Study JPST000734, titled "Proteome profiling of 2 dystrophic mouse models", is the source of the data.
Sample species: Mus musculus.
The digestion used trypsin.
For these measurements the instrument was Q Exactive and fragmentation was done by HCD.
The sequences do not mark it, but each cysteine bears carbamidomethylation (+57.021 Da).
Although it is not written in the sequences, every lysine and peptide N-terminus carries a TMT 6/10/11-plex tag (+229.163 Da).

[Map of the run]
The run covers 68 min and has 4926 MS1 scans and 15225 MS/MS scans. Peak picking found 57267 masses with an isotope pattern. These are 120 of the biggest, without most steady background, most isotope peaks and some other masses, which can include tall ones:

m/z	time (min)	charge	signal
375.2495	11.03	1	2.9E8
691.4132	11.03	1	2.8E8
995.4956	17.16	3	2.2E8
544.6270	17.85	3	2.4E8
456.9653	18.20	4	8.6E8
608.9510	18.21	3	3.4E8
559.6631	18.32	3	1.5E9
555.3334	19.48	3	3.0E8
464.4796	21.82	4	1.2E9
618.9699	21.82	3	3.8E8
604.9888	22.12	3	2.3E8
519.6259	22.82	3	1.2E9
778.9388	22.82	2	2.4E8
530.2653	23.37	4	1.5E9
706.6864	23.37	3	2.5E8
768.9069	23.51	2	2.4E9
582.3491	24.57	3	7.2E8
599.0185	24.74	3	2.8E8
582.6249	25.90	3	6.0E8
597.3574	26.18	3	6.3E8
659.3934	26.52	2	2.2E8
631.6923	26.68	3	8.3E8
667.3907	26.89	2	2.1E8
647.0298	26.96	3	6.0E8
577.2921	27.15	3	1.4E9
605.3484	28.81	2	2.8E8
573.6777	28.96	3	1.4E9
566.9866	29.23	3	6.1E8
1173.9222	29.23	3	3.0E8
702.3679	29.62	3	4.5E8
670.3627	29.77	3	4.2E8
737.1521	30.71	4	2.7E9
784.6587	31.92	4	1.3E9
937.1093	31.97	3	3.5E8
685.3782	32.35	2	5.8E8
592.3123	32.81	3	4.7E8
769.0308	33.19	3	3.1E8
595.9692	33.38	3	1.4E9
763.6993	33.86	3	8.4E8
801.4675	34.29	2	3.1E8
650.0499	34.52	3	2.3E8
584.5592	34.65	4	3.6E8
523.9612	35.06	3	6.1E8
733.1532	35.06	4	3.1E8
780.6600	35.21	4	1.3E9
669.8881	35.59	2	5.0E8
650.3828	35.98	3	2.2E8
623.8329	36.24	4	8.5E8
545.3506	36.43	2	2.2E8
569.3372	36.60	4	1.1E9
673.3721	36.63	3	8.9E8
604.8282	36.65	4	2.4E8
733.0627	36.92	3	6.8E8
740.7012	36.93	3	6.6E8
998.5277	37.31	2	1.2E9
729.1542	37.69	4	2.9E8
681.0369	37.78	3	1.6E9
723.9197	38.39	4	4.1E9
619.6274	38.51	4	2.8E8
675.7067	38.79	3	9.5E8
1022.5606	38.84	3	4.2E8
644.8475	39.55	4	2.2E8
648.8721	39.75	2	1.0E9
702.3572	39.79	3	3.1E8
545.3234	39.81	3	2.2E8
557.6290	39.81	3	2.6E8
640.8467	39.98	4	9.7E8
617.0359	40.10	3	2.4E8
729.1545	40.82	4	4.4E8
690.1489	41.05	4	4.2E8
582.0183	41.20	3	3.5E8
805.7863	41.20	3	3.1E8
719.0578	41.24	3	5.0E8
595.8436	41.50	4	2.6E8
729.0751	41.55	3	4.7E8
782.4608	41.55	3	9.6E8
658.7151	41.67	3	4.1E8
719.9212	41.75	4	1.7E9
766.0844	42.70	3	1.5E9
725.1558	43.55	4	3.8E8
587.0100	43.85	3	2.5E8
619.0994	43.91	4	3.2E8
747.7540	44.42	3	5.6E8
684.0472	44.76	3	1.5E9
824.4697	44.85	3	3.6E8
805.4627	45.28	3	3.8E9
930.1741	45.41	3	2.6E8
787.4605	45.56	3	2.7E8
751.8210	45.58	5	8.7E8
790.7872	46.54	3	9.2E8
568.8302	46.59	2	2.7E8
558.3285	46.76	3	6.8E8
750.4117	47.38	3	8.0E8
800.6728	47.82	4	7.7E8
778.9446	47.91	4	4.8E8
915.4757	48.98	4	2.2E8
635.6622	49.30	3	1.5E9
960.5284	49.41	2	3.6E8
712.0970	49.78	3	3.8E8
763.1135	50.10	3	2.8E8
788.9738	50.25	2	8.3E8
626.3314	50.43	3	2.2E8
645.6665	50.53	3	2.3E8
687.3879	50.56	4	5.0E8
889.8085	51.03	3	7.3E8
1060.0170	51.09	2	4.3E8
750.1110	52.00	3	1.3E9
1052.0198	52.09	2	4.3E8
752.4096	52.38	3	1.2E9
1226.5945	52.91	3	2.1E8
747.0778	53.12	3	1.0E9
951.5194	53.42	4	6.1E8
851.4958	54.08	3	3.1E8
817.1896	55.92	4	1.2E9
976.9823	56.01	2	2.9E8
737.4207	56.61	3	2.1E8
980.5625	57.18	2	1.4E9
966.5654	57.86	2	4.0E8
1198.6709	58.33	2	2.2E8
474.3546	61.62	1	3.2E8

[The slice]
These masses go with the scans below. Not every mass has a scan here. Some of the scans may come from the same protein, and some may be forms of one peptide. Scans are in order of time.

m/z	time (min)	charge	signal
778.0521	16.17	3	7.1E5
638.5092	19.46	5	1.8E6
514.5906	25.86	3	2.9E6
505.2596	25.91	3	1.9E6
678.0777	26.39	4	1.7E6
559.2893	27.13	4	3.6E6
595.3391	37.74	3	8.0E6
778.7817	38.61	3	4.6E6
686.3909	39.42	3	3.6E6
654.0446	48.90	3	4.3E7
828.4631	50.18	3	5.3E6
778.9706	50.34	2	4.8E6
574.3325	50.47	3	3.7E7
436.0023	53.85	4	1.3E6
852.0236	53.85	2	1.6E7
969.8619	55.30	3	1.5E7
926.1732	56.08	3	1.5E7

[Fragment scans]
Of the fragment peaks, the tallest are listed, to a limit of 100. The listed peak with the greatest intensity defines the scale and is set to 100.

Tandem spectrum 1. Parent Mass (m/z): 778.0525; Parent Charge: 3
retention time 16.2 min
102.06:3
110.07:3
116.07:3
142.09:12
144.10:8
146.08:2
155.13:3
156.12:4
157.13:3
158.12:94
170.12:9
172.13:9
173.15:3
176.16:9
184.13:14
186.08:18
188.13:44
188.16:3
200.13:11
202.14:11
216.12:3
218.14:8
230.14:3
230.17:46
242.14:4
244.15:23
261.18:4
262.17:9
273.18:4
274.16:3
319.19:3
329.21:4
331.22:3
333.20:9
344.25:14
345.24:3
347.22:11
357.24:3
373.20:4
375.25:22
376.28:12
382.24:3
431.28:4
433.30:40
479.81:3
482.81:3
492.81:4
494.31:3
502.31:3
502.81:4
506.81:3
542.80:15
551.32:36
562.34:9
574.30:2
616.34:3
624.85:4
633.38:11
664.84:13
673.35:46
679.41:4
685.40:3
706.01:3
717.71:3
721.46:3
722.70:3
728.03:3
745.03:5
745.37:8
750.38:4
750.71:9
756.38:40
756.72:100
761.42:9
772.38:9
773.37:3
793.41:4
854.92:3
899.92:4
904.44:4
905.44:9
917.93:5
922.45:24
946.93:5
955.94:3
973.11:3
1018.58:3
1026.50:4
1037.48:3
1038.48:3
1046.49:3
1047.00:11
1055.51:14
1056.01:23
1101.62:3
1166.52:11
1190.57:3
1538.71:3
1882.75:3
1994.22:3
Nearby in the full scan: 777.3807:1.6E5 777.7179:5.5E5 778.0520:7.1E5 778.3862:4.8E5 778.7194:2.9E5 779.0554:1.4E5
Candidates:
1) RM[Oxidation]CKDEDECAEGK picked at isotope +1 (strong)
Matched peaks: 756.72 -> precursor-CH4SO(3+) 13C | 230.17 -> intact tag | 756.38 -> precursor-CH4SO(3+) | 433.30 -> y2 | 922.45 -> y6 | 376.28 -> y1 | 633.38 -> y4 | 1166.52 -> y8 | 562.34 -> y3 | 905.44 -> y6-H2O 13C | 899.92 -> y11(2+) | 793.41 -> y5 | 904.44 -> y6-H2O | 1038.48 -> y7 13C | 1101.62 -> b5-CH4SO | 102.06 -> imm. E | 1037.48 -> y7

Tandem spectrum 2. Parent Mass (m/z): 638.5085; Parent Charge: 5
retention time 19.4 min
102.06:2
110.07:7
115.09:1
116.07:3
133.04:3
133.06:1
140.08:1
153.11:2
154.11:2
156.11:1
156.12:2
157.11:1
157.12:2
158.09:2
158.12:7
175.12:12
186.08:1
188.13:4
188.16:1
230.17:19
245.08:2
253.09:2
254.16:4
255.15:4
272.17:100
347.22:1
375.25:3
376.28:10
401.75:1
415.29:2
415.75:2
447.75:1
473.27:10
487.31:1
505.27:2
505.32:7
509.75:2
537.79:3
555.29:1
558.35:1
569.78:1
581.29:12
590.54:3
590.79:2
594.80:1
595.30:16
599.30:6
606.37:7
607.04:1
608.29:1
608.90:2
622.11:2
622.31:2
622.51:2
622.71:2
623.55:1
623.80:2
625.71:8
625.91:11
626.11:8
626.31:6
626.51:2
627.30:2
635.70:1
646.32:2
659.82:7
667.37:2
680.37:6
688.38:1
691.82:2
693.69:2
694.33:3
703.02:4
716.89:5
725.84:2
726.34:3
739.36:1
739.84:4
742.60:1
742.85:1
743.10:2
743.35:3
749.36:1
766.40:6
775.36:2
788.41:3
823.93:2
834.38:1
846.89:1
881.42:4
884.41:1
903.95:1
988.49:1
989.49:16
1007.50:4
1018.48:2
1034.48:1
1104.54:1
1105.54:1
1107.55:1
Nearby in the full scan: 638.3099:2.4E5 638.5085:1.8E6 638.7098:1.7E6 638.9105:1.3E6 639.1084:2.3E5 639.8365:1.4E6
Candidates:
1) M[Oxidation]CKDEDECAE[Methyl]GKHDCTEK (strong)
Matched peaks: 230.17 -> intact tag | 625.91 -> precursor-CH4SO(5+) 13C | 376.28 -> y1 | 626.11 -> precursor-CH4SO(5+) 13C2 | 625.71 -> precursor-CH4SO(5+) | 110.07 -> imm. H | 606.37 -> y3 | 505.32 -> y2 | 766.40 -> y4 | 626.31 -> precursor-CH4SO(5+) 13C3 | 716.89 -> y8(2+) | 881.42 -> y5 | 133.04 -> imm. C(cam) | 788.41 -> y9(2+) | 691.82 -> b7(2+) | 627.30 -> b6(2+) | 823.93 -> y10(2+) | 509.75 -> y6(2+) | 505.27 -> b4(2+) | 1018.48 -> y6 | 102.06 -> imm. E | 487.31 -> y2-H2O | 447.75 -> b3(2+) | 749.36 -> y4-NH3 | 569.78 -> b5(2+) | 688.38 -> y7(2+) | 903.95 -> y11(2+)

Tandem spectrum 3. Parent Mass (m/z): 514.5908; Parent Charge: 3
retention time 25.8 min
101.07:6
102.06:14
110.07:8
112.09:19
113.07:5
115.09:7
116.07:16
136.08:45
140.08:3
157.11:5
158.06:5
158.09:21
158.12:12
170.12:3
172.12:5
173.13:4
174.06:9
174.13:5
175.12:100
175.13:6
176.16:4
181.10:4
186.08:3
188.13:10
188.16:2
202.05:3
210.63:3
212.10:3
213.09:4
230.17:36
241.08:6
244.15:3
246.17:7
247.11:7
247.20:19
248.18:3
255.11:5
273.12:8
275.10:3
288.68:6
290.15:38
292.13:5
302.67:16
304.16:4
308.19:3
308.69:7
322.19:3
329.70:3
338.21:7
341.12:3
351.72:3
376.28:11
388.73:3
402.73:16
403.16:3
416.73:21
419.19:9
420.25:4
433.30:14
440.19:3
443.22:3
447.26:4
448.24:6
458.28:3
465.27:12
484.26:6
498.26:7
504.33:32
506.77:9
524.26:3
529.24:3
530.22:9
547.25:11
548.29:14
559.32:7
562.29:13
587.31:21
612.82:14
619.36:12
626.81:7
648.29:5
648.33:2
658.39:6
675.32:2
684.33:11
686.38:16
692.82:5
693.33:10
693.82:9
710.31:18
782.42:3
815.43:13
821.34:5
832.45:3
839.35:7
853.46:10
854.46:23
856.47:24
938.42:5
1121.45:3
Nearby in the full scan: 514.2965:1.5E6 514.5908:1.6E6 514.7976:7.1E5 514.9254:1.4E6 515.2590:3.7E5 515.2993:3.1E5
Candidates:
1) W[Dioxidation]RVEYQEDR (strong)
Matched peaks: 175.12 -> y1 | 136.08 -> imm. Y | 290.15 -> y2 | 230.17 -> intact tag | 416.73 -> b4(2+) | 158.09 -> y1-NH3 | 587.31 -> b2-NH3 | 112.09 -> imm. R-NH3 | 710.31 -> y5 | 686.38 -> b3-NH3 | 302.67 -> b2(2+) | 102.06 -> imm. E | 562.29 -> b6(2+) | 815.43 -> b4-NH3 | 684.33 -> b8(2+) | 547.25 -> y4 | 530.22 -> y4-NH3 | 419.19 -> y3 | 273.12 -> y2-NH3 | 626.81 -> b7(2+) | 839.35 -> y6 | 498.26 -> b5(2+) | 448.24 -> b1 | 101.07 -> imm. Q | 938.42 -> y7 | 821.34 -> y6-H2O | 292.13 -> int YQ | 157.11 -> y1-H2O | 420.25 -> a1 | 529.24 -> y4-H2O | 832.45 -> b4 | 675.32 -> b8-H2O(2+)

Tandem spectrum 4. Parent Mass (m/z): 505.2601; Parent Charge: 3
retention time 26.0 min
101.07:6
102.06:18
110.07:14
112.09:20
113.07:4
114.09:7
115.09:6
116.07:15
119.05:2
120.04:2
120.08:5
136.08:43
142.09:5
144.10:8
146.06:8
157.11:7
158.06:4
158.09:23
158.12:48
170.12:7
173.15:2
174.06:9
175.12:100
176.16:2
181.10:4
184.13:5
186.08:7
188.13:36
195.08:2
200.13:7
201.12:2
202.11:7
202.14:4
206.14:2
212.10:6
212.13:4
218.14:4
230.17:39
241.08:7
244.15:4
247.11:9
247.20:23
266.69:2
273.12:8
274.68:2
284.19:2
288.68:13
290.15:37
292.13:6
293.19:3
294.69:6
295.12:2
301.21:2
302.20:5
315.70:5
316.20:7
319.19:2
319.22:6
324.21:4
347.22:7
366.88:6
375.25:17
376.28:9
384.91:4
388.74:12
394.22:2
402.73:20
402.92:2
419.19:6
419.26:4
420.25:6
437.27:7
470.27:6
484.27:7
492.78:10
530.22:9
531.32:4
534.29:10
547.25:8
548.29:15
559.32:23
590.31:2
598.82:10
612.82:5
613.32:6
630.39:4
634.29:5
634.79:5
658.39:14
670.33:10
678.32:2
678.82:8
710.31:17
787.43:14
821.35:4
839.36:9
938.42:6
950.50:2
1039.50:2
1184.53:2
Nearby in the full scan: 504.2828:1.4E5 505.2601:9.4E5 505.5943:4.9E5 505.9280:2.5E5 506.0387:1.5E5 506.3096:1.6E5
Compared with scan 3, the neutral mass is about 27.99 Da lighter. Shared peaks include that scan's y1, y2, y3, y4, y5, y6 and y7. Shifted by that mass, divided by the ion's charge: scan 3's b1 to 420.25, b2(2+) to 288.68, b4(2+) to 402.73, b5(2+) to 484.27, b6(2+) to 548.29.
Candidates:
1) W[Trp->Kynurenin]RVEYQEDR (strong)
Matched peaks: 175.12 -> y1 | 136.08 -> imm. Y | 230.17 -> intact tag | 290.15 -> y2 | 559.32 -> b2-NH3 | 158.09 -> y1-NH3 | 402.73 -> b4(2+) | 112.09 -> imm. R-NH3 | 102.06 -> imm. E | 710.31 -> y5 | 548.29 -> b6(2+) | 787.43 -> b4-NH3 | 658.39 -> b3-NH3 | 288.68 -> b2(2+) | 670.33 -> b8(2+) | 530.22 -> y4-NH3 | 839.36 -> y6 | 547.25 -> y4 | 273.12 -> y2-NH3 | 484.27 -> b5(2+) | 157.11 -> y1-H2O | 938.42 -> y7 | 292.13 -> int YQ | 613.32 -> b7(2+) 13C | 419.19 -> y3 | 101.07 -> imm. Q | 420.25 -> b1 | 612.82 -> b7(2+) | 821.35 -> y6-H2O | 950.50 -> b5-NH3 | 394.22 -> b4-NH3(2+)

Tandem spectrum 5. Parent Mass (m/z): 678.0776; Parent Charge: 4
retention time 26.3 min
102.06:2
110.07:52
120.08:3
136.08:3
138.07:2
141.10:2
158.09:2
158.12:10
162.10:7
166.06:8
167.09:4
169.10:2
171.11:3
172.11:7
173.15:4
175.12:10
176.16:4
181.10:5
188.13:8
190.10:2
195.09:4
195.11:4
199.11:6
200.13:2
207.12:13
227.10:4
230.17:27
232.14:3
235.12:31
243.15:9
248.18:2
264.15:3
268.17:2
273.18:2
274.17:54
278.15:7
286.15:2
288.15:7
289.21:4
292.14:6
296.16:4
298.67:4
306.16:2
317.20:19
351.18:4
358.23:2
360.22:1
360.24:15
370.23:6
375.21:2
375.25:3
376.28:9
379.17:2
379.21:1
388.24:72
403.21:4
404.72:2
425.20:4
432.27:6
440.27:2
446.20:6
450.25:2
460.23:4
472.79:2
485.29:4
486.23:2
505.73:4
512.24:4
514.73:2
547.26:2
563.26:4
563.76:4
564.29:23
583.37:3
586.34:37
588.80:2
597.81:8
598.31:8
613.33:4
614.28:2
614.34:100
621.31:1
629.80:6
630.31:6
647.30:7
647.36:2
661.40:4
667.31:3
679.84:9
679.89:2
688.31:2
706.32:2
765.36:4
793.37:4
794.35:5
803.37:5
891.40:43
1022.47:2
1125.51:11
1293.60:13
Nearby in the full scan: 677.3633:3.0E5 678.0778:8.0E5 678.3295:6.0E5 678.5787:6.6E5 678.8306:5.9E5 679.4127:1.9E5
Candidates:
1) SAPEPPTESPGHPAPHPDDNAFGR (very strong)
Matched peaks: 614.34 -> b4 | 388.24 -> b2 | 110.07 -> imm. H | 891.40 -> y8 | 586.34 -> a4 | 235.12 -> int HP | 230.17 -> intact tag | 564.29 -> y5 | 317.20 -> b1 | 360.24 -> a2 | 207.12 -> int HP-CO | 1293.60 -> y12 | 1125.51 -> y10 | 175.12 -> y1 | 278.15 -> int PPT-H2O | 647.30 -> y12(2+) | 199.11 -> int PT | 292.14 -> int PGH | 446.20 -> y8(2+) | 370.23 -> b2-H2O | 181.10 -> int PT-H2O | 794.35 -> y7 | 167.09 -> int GH-CO | 563.76 -> y10(2+) 13C | 289.21 -> a1 | 460.23 -> int PGHPA | 296.16 -> int PPT | 485.29 -> b3 | 563.26 -> y10(2+) | 403.21 -> int HPAP | 227.10 -> int PE | 195.11 -> int PP | 195.09 -> int GH | 425.20 -> int EPPT | 505.73 -> y9-H2O(2+) | 512.24 -> int PPTES | 232.14 -> y2 | 171.11 -> int PT-CO | 120.08 -> imm. F | 169.10 -> int AP | 547.26 -> y5-NH3 | 141.10 -> int AP-CO | 306.16 -> int HPA | 158.09 -> y1-NH3 | 450.25 -> y4 | 514.73 -> y9(2+) | 379.17 -> int SPGH | 102.06 -> imm. E | 379.21 -> y3

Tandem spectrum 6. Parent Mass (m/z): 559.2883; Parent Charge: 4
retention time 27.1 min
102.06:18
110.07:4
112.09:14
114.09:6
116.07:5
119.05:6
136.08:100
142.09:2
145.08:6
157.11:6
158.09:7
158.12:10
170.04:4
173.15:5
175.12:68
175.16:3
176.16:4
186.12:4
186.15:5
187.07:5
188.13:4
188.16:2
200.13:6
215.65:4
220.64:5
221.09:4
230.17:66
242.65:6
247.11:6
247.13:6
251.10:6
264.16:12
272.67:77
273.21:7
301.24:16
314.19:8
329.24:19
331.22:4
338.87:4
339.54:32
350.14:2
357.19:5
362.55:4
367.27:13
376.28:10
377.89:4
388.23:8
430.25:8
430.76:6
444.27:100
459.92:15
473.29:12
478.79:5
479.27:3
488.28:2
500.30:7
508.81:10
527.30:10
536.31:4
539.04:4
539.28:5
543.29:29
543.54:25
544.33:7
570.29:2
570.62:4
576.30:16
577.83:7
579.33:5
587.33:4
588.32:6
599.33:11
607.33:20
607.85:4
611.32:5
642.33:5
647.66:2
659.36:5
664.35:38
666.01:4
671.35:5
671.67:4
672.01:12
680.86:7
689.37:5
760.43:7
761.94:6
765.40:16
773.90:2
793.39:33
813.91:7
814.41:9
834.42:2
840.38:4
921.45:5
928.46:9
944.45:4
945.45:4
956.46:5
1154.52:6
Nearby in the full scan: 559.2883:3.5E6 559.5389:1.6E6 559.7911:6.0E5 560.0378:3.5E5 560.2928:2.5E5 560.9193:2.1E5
Candidates:
1) VDYGEYM[Oxidation]DKN[Deamidated]NVRR (very strong)
Matched peaks: 136.08 -> imm. Y | 444.27 -> b2 | 272.67 -> y4(2+) | 175.12 -> y1 | 230.17 -> intact tag | 664.35 -> b4 | 793.39 -> b5 | 339.54 -> y6(3+) | 543.29 -> precursor-CH4SO(4+) | 543.54 -> precursor-CH4SO(4+) 13C | 607.33 -> b3 | 329.24 -> b1 | 102.06 -> imm. E | 301.24 -> a1 | 765.40 -> a5 | 112.09 -> imm. R-NH3 | 473.29 -> int DK | 264.16 -> y4-NH3(2+) | 508.81 -> y6(2+) | 527.30 -> y4-NH3 | 928.46 -> a6 | 814.41 -> y11(2+) | 314.19 -> y2-NH3 | 158.09 -> y1-NH3 | 500.30 -> y6-NH3(2+) | 544.33 -> y4 | 1154.52 -> b8-CH4SO | 588.32 -> int DKN[Deamidated] | 157.11 -> y1-H2O | 659.36 -> y5 | 956.46 -> b6 | 579.33 -> a3 | 187.07 -> int GE | 642.33 -> y5-NH3 | 377.89 -> y7(3+) | 587.33 -> int KN[Deamidated]N | 331.22 -> y2 | 944.45 -> y13-H2O(2+) | 215.65 -> y3(2+) | 221.09 -> int YG | 350.14 -> int YGE

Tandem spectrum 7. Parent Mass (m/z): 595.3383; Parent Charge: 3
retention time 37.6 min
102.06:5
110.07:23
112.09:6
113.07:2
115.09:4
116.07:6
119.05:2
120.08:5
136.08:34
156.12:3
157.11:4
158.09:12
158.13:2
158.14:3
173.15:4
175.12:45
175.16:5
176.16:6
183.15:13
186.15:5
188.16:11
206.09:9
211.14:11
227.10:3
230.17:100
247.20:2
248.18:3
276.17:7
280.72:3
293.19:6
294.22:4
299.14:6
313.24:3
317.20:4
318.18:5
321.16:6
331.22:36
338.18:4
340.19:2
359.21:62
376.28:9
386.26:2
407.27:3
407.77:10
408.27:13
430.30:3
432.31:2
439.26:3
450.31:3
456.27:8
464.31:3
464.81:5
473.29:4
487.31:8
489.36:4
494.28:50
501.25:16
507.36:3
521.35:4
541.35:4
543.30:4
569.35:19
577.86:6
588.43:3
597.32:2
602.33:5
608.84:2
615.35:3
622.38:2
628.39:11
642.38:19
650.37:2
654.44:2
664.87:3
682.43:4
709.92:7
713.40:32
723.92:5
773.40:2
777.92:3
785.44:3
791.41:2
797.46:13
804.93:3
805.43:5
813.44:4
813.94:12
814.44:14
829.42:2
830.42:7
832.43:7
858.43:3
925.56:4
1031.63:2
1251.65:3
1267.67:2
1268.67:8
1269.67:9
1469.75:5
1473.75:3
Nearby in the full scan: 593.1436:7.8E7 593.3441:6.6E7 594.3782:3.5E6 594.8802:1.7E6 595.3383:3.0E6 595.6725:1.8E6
Candidates:
1) EPLIDKEYYR (very strong)
Matched peaks: 230.17 -> intact tag | 359.21 -> b1 | 494.28 -> y5(2+) | 175.12 -> y1 | 331.22 -> a1 | 136.08 -> imm. Y | 713.40 -> y9(2+) | 642.38 -> b7(2+) | 569.35 -> b3 | 501.25 -> y3 | 183.15 -> int PL-CO | 797.46 -> b5 | 158.09 -> y1-NH3 | 211.14 -> int PL | 456.27 -> b2 | 487.31 -> int KE | 577.86 -> b6(2+) | 321.16 -> y2-NH3 | 112.09 -> imm. R-NH3 | 602.33 -> int DKE | 102.06 -> imm. E | 723.92 -> b8(2+) | 473.29 -> int DK | 541.35 -> a3 | 682.43 -> b4 | 338.18 -> y2 | 157.11 -> y1-H2O | 925.56 -> int PLIDKE | 664.87 -> y8(2+) | 439.26 -> int PLID | 650.37 -> int KEY | 654.44 -> a4

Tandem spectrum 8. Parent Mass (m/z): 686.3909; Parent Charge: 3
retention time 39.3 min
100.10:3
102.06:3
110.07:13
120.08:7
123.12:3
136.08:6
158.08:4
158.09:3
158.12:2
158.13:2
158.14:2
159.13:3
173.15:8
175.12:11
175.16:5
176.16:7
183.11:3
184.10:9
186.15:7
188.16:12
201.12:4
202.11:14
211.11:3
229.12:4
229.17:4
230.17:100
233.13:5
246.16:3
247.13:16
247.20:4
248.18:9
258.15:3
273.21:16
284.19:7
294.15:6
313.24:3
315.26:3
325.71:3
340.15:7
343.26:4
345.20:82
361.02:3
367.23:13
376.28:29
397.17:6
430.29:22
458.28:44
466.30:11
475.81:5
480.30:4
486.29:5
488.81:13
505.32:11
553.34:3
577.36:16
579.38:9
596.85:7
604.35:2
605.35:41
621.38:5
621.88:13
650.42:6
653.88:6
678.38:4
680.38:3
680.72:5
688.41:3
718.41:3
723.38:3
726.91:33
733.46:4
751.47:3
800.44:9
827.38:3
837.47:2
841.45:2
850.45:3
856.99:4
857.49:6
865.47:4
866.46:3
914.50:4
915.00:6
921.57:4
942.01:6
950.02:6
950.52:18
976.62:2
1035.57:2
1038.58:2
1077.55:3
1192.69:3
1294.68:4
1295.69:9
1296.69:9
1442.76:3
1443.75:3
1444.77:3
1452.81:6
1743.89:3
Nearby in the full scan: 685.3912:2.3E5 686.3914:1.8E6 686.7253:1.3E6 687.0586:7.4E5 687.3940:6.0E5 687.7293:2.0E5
Candidates:
1) DIFPYSENKEK (very strong)
Matched peaks: 230.17 -> intact tag | 345.20 -> b1 | 458.28 -> b2 | 605.35 -> b3 | 726.91 -> y8(2+) | 376.28 -> y1 | 430.29 -> a2 | 577.36 -> a3 | 488.81 -> y4(2+) | 505.32 -> y2 | 800.44 -> y9(2+) | 596.85 -> y6(2+) | 120.08 -> imm. F | 857.49 -> y10(2+) 13C | 136.08 -> imm. Y | 1452.81 -> y8 | 680.72 -> precursor-NH3(3+) | 865.47 -> b5 | 678.38 -> y7(2+) | 856.99 -> y10(2+) | 480.30 -> y4-NH3(2+) | 553.34 -> y5(2+) | 102.06 -> imm. E | 1192.69 -> y6 | 680.38 -> precursor-H2O(3+) | 841.45 -> b10(2+) | 837.47 -> a5 | 976.62 -> y4

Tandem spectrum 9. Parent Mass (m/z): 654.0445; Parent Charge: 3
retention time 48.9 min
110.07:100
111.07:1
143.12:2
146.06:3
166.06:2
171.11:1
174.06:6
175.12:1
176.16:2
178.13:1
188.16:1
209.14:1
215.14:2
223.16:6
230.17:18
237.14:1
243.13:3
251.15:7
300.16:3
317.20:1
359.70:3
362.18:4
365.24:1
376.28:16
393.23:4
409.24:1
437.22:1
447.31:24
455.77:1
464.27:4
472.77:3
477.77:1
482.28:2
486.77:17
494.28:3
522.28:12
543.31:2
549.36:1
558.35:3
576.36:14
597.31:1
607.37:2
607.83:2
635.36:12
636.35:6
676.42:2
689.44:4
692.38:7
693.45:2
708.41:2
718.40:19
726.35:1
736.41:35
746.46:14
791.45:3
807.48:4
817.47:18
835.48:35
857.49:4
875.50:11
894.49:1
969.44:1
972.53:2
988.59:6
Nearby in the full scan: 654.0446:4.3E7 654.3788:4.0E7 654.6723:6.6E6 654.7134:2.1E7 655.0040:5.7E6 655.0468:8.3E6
Candidates:
1) YELTVHLEGLEAK (very strong)
Matched peaks: 110.07 -> imm. H | 736.41 -> b4 | 835.48 -> b5 | 447.31 -> y2 | 718.40 -> b4-H2O | 817.47 -> b5-H2O | 230.17 -> intact tag | 486.77 -> b6(2+) | 376.28 -> y1 | 576.36 -> y3 | 746.46 -> y5 | 522.28 -> b2 | 635.36 -> b3 | 875.50 -> y6 | 251.15 -> int HL | 988.59 -> y7 | 223.16 -> int HL-CO | 636.35 -> b9(2+) | 857.49 -> y6-H2O | 689.44 -> y4 | 807.48 -> a5 | 393.23 -> b1 | 558.35 -> y3-H2O | 300.16 -> int LEG | 243.13 -> int EL | 494.28 -> a2 | 607.83 -> b8(2+) | 215.14 -> int LT | 708.41 -> a4 | 972.53 -> b6 | 543.31 -> b7(2+) | 607.37 -> a3 | 143.12 -> int GL-CO | 365.24 -> a1 | 237.14 -> int VH | 209.14 -> int VH-CO | 477.77 -> b6-H2O(2+) | 171.11 -> int GL | 437.22 -> int HLEG

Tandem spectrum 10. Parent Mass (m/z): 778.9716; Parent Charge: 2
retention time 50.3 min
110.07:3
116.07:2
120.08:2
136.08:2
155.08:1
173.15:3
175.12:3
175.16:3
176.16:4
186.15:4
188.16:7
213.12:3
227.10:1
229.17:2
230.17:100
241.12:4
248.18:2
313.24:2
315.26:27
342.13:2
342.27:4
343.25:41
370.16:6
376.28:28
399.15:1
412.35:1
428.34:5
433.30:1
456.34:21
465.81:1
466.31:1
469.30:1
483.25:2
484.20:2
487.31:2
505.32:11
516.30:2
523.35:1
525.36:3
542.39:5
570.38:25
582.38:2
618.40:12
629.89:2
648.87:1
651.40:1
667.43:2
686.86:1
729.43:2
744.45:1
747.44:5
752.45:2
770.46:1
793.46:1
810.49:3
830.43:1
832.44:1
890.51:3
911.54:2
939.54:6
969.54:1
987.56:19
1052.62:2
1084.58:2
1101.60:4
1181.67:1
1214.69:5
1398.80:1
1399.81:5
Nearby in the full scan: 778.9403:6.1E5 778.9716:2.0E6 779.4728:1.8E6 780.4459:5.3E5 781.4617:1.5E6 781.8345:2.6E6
Candidates:
1) ILNPE[Methyl]EIEK (strong)
Matched peaks: 230.17 -> intact tag | 343.25 -> b1 | 376.28 -> y1 | 315.26 -> a1 | 570.38 -> b3 | 456.34 -> b2 | 987.56 -> y6 | 618.40 -> y3 | 505.32 -> y2 | 939.54 -> b6 | 370.16 -> int PE[Methyl]E | 542.39 -> a3 | 747.44 -> y4 | 1214.69 -> y8 | 428.34 -> a2 | 1101.60 -> y7 | 241.12 -> int PE[Methyl] | 213.12 -> int PE[Methyl]-CO | 810.49 -> b5 | 890.51 -> y5 | 729.43 -> y4-H2O | 487.31 -> y2-H2O | 483.25 -> int PE[Methyl]EI | 911.54 -> a6 | 1052.62 -> b7 | 1084.58 -> y7-NH3 | 667.43 -> b4 | 484.20 -> int NPE[Methyl]E | 770.46 -> precursor-NH3(2+) | 1181.67 -> b8 | 969.54 -> y6-H2O | 793.46 -> b5-NH3

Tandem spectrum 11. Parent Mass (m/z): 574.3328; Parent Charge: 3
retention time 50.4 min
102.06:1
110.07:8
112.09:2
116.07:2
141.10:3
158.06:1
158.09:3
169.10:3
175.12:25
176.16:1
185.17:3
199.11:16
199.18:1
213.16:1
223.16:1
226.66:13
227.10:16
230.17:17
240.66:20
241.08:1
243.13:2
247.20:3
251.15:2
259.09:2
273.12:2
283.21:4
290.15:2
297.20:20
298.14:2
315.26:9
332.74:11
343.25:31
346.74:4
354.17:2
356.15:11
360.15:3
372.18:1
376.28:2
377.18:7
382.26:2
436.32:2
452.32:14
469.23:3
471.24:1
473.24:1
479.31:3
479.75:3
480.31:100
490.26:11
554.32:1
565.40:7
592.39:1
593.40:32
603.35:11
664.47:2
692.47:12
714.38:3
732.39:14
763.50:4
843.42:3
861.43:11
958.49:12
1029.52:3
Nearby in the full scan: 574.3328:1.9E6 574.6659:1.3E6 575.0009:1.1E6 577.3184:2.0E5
Candidates:
1) LHLVAPEELLSDR (very strong)
Matched peaks: 480.31 -> b2 | 593.40 -> b3 | 343.25 -> b1 | 175.12 -> y1 | 297.20 -> b3(2+) | 240.66 -> b2(2+) | 230.17 -> intact tag | 199.11 -> int PE-CO | 227.10 -> int PE | 452.32 -> a2 | 732.39 -> y6 | 958.49 -> y8 | 692.47 -> b4 | 356.15 -> int PEE | 603.35 -> y5 | 490.26 -> y4 | 861.43 -> y7 | 315.26 -> a1 | 110.07 -> imm. H | 377.18 -> y3 | 565.40 -> a3 | 763.50 -> b5 | 346.74 -> b4(2+) | 479.75 -> y8(2+) | 158.09 -> y1-NH3 | 469.23 -> int PEEL | 360.15 -> y3-NH3 | 141.10 -> int AP-CO | 843.42 -> y7-H2O | 1029.52 -> y9 | 169.10 -> int AP | 185.17 -> int LV-CO | 714.38 -> y6-H2O | 664.47 -> a4 | 382.26 -> b5(2+) | 259.09 -> int EE | 251.15 -> int HL | 298.14 -> int APE | 290.15 -> y2 | 243.13 -> int EL | 273.12 -> y2-NH3 | 354.17 -> int EEL-H2O | 112.09 -> imm. R-NH3 | 213.16 -> int LV | 102.06 -> imm. E | 372.18 -> int EEL | 223.16 -> int HL-CO | 241.08 -> int EE-H2O | 473.24 -> y4-NH3

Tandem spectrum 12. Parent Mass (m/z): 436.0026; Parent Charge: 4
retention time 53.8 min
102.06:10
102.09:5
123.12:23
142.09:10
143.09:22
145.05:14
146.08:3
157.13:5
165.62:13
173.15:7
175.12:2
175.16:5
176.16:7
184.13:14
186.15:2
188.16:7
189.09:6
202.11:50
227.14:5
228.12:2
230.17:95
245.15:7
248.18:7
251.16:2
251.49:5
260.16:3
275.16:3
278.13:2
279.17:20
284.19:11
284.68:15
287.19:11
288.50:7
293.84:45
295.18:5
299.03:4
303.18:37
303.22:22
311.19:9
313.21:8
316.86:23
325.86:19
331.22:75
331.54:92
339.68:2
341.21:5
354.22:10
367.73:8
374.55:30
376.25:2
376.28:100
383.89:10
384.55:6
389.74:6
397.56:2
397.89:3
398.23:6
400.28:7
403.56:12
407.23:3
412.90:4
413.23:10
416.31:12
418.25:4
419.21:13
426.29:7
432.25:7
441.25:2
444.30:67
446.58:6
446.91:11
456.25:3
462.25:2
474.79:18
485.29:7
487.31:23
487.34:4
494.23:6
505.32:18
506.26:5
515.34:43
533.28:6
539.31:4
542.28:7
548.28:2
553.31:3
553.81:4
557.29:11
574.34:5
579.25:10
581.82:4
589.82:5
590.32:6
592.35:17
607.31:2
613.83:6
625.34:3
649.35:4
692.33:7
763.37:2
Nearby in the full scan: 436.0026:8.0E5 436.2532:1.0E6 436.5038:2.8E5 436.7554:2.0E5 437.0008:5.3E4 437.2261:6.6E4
Candidates:
1) TLAILQIESEK with a calcium ion in place of two protons (+37.947 Da); the site is not settled (strong)
Matched peaks: 376.28 -> y1 | 230.17 -> intact tag | 331.22 -> b1 | 444.30 -> b2 | 515.34 -> b3 | 487.31 -> y2-H2O | 303.22 -> a1 | 505.32 -> y2 | 592.35 -> y3 | 416.31 -> a2 | 557.29 -> y7(2+) | 102.06 -> imm. E | 426.29 -> b2-H2O | 613.83 -> y8(2+) | 574.34 -> y3-H2O | 649.35 -> y9(2+) | 487.34 -> a3 | 548.28 -> y7-H2O(2+)

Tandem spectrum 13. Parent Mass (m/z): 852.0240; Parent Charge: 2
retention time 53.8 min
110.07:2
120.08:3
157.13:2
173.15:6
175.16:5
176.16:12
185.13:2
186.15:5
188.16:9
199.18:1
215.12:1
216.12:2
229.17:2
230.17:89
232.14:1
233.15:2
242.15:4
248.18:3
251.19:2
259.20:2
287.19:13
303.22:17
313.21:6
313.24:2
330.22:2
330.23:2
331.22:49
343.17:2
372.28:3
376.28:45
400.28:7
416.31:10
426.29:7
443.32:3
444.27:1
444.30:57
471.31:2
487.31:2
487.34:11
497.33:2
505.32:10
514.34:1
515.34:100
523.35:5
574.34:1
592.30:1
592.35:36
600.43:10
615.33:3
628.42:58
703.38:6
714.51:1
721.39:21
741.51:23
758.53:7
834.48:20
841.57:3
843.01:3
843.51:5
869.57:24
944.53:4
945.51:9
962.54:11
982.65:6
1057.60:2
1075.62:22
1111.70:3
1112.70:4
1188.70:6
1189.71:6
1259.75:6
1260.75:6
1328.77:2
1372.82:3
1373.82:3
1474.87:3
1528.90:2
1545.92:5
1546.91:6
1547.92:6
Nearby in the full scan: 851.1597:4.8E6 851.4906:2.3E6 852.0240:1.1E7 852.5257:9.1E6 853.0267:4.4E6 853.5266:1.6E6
Against scan 12, this peptide measures about 37.95 Da lighter. Recurring here: scan 12's b1, b2, b3, y1, y2 and y3.
Candidates:
1) TLAILQIESEK (very strong)
Matched peaks: 515.34 -> b3 | 230.17 -> intact tag | 628.42 -> b4 | 444.30 -> b2 | 331.22 -> b1 | 376.28 -> y1 | 592.35 -> y3 | 869.57 -> b6 | 741.51 -> b5 | 1075.62 -> y7 | 721.39 -> y4 | 834.48 -> y5 | 303.22 -> a1 | 487.34 -> a3 | 962.54 -> y6 | 416.31 -> a2 | 505.32 -> y2 | 600.43 -> a4 | 945.51 -> y6-NH3 | 426.29 -> b2-H2O | 1260.75 -> y9 13C | 982.65 -> b7 | 1189.71 -> y8 13C | 1188.70 -> y8 | 703.38 -> y4-H2O | 1259.75 -> y9 | 843.51 -> precursor-NH3(2+) | 242.15 -> int LQ | 944.53 -> y6-H2O | 1112.70 -> b8 13C | 1373.82 -> y10 13C | 1111.70 -> b8 | 841.57 -> a6 | 1372.82 -> y10 | 843.01 -> precursor-H2O(2+) | 487.31 -> y2-H2O | 185.13 -> int LA | 497.33 -> b3-H2O | 1057.60 -> y7-H2O | 157.13 -> int LA-CO | 574.34 -> y3-H2O

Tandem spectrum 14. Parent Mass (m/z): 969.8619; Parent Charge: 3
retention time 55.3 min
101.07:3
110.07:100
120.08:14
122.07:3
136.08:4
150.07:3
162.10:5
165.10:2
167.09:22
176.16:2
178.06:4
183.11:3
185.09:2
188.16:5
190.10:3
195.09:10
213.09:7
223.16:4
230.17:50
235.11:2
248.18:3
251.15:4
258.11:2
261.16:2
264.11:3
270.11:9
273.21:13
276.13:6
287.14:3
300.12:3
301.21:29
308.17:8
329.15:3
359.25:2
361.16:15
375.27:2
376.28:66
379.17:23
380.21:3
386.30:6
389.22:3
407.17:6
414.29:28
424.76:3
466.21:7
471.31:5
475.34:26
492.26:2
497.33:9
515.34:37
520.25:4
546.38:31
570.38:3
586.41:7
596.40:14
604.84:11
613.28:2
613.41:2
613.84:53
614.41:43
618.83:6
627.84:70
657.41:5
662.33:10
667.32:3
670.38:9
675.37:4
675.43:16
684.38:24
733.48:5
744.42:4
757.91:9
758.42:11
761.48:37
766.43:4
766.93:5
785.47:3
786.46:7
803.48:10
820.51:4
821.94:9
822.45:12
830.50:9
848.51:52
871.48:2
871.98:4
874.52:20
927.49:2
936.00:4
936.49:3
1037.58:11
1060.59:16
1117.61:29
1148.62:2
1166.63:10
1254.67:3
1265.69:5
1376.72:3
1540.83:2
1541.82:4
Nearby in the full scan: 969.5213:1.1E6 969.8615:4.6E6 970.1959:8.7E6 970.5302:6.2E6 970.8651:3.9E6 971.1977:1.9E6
Candidates:
1) AITVFSPDGHLFQVEYAQEAVK (very strong)
Matched peaks: 110.07 -> imm. H | 627.84 -> b10(2+) | 376.28 -> y1 | 848.51 -> b6 | 230.17 -> intact tag | 614.41 -> b4 | 515.34 -> b3 | 761.48 -> b5 | 546.38 -> y3 | 1117.61 -> b9 | 301.21 -> b1 | 414.29 -> b2 | 475.34 -> y2 | 684.38 -> b11(2+) | 167.09 -> int GH-CO | 874.52 -> y6 | 675.43 -> y4 | 1060.59 -> b8 | 120.08 -> imm. F | 596.40 -> b4-H2O | 273.21 -> a1 | 822.45 -> b13(2+) 13C | 1037.58 -> y7 | 758.42 -> b12(2+) 13C | 803.48 -> y5 | 195.09 -> int GH | 1166.63 -> y8 | 757.91 -> b12(2+) | 821.94 -> b13(2+) | 270.11 -> int PDG | 497.33 -> b3-H2O | 830.50 -> b6-H2O | 308.17 -> int GHL | 586.41 -> a4 | 213.09 -> int PD | 786.46 -> y5-NH3 | 618.83 -> b10-H2O(2+) | 407.17 -> int PDGH | 386.30 -> a2 | 276.13 -> int FQ | 1265.69 -> y9 | 733.48 -> a5 | 657.41 -> y4-H2O | 136.08 -> imm. Y | 251.15 -> int HL | 520.25 -> int PDGHL | 675.37 -> b11-H2O(2+) | 820.51 -> a6 | 936.00 -> b15(2+) | 223.16 -> int HL-CO | 1541.82 -> y11 13C | 871.98 -> b14(2+) 13C | 1376.72 -> y10-NH3 | 785.47 -> y5-H2O | 329.15 -> int AQE | 1254.67 -> b10 | 667.32 -> int PDGHLF | 101.07 -> imm. Q | 389.22 -> int LFQ | 300.12 -> int SPD | 258.11 -> int QE | 1148.62 -> y8-H2O | 359.25 -> y1-NH3 | 1540.83 -> y11 | 235.11 -> int FS | 261.16 -> int LF | 871.48 -> b14(2+) | 927.49 -> b15-NH3(2+) | 185.09 -> int SP

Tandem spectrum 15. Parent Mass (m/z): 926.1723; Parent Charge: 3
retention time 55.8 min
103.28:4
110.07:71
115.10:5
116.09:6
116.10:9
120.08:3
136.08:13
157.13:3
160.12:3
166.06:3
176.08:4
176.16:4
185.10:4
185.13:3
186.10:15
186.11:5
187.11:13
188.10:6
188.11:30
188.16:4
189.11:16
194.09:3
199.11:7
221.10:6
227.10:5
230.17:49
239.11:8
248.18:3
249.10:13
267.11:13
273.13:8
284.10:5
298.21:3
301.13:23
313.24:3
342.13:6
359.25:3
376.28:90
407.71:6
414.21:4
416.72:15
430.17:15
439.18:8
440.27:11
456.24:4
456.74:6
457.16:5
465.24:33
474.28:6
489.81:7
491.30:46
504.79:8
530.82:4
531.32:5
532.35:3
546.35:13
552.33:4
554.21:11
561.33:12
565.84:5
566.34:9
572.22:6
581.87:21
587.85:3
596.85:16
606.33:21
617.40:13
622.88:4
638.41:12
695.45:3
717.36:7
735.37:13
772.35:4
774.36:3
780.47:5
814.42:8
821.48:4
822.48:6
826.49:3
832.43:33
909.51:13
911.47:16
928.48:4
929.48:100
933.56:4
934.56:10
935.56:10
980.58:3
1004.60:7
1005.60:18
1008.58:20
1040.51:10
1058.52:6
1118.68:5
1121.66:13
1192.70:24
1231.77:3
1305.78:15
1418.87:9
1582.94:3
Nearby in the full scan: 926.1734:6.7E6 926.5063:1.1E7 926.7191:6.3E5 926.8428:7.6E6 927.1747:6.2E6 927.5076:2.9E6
Candidates:
1) KYEELALLYHEPPEDDK (moderate)
Matched peaks: 929.48 -> y6 | 376.28 -> y1 | 110.07 -> imm. H | 230.17 -> intact tag | 491.30 -> y2 | 832.43 -> y5 | 465.24 -> y6(2+) | 1192.70 -> b6 | 301.13 -> int YH | 606.33 -> y3 | 1008.58 -> b4 | 596.85 -> b6(2+) | 911.47 -> y6-H2O | 1305.78 -> b7 | 430.17 -> int YHE | 416.72 -> y5(2+) | 249.10 -> int HE-H2O | 136.08 -> imm. Y | 735.37 -> y4 | 1121.66 -> b5 | 267.11 -> int HE | 561.33 -> b5(2+) | 554.21 -> int PPEDD | 440.27 -> b3(2+) | 1040.51 -> y7-H2O | 1418.87 -> b8 | 239.11 -> int HE-CO | 439.18 -> int PPED | 273.13 -> int YH-CO | 504.79 -> b4(2+) | 814.42 -> y5-H2O | 199.11 -> int EP-CO | 717.36 -> y4-H2O | 407.71 -> y5-H2O(2+) | 1058.52 -> y7 | 342.13 -> int PED | 474.28 -> y2-NH3 | 227.10 -> int EP | 457.16 -> int PEDD | 456.24 -> y6-H2O(2+) | 414.21 -> int LYH | 552.33 -> b5-H2O(2+) | 587.85 -> b6-H2O(2+) | 980.58 -> a4 | 157.13 -> int LA-CO | 359.25 -> y1-NH3 | 298.21 -> int LAL | 185.13 -> int LA

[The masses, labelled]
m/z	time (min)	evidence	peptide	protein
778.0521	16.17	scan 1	RM[Oxidation]CKDEDECAEGK picked at isotope +1	Fbn1
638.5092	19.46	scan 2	M[Oxidation]CKDEDECAE[Methyl]GKHDCTEK	Fbn1
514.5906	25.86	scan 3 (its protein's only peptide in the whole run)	W[Dioxidation]RVEYQEDR	Cap2 (rests on one peptide)
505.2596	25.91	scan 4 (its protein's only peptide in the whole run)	W[Trp->Kynurenin]RVEYQEDR	Cap2 (rests on one peptide)
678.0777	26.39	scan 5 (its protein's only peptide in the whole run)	SAPEPPTESPGHPAPHPDDNAFGR	Prickle3 (rests on one peptide)
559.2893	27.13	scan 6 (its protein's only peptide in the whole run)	VDYGEYM[Oxidation]DKN[Deamidated]NVRR	Ssbp1 (rests on one peptide)
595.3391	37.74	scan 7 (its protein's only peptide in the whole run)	EPLIDKEYYR	Mrps7 (rests on one peptide)
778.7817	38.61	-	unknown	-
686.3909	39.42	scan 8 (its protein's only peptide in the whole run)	DIFPYSENKEK	Psip1 (rests on one peptide)
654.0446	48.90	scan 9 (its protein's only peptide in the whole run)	YELTVHLEGLEAK	Mybph (rests on one peptide)
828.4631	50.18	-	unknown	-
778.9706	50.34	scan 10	ILNPE[Methyl]EIEK	Psma7
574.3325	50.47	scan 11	LHLVAPEELLSDR	a variant or close relative of Tacc2
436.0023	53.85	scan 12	TLAILQIESEK + a calcium ion in place of two protons (+37.947 Da) (site open)	Ndufb5
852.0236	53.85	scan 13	TLAILQIESEK	Ndufb5
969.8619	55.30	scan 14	AITVFSPDGHLFQVEYAQEAVK	Psma7 (or a close relative)
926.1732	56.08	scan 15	KYEELALLYHEPPEDDK (uncertain)	-

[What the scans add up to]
- Scans 1 and 2: 2 peptides of Fibrillin-1 (Fbn1, Q61554). These scans cover residues 2245-2263 of its 2873 residues.
- Scans 10 and 14: 2 peptides of Proteasome subunit alpha type-7 (Psma7, Q9Z2U0). These scans cover residues 6-27 and 219-227 of its 248 residues. 1 of the peptides could also come from a close relative.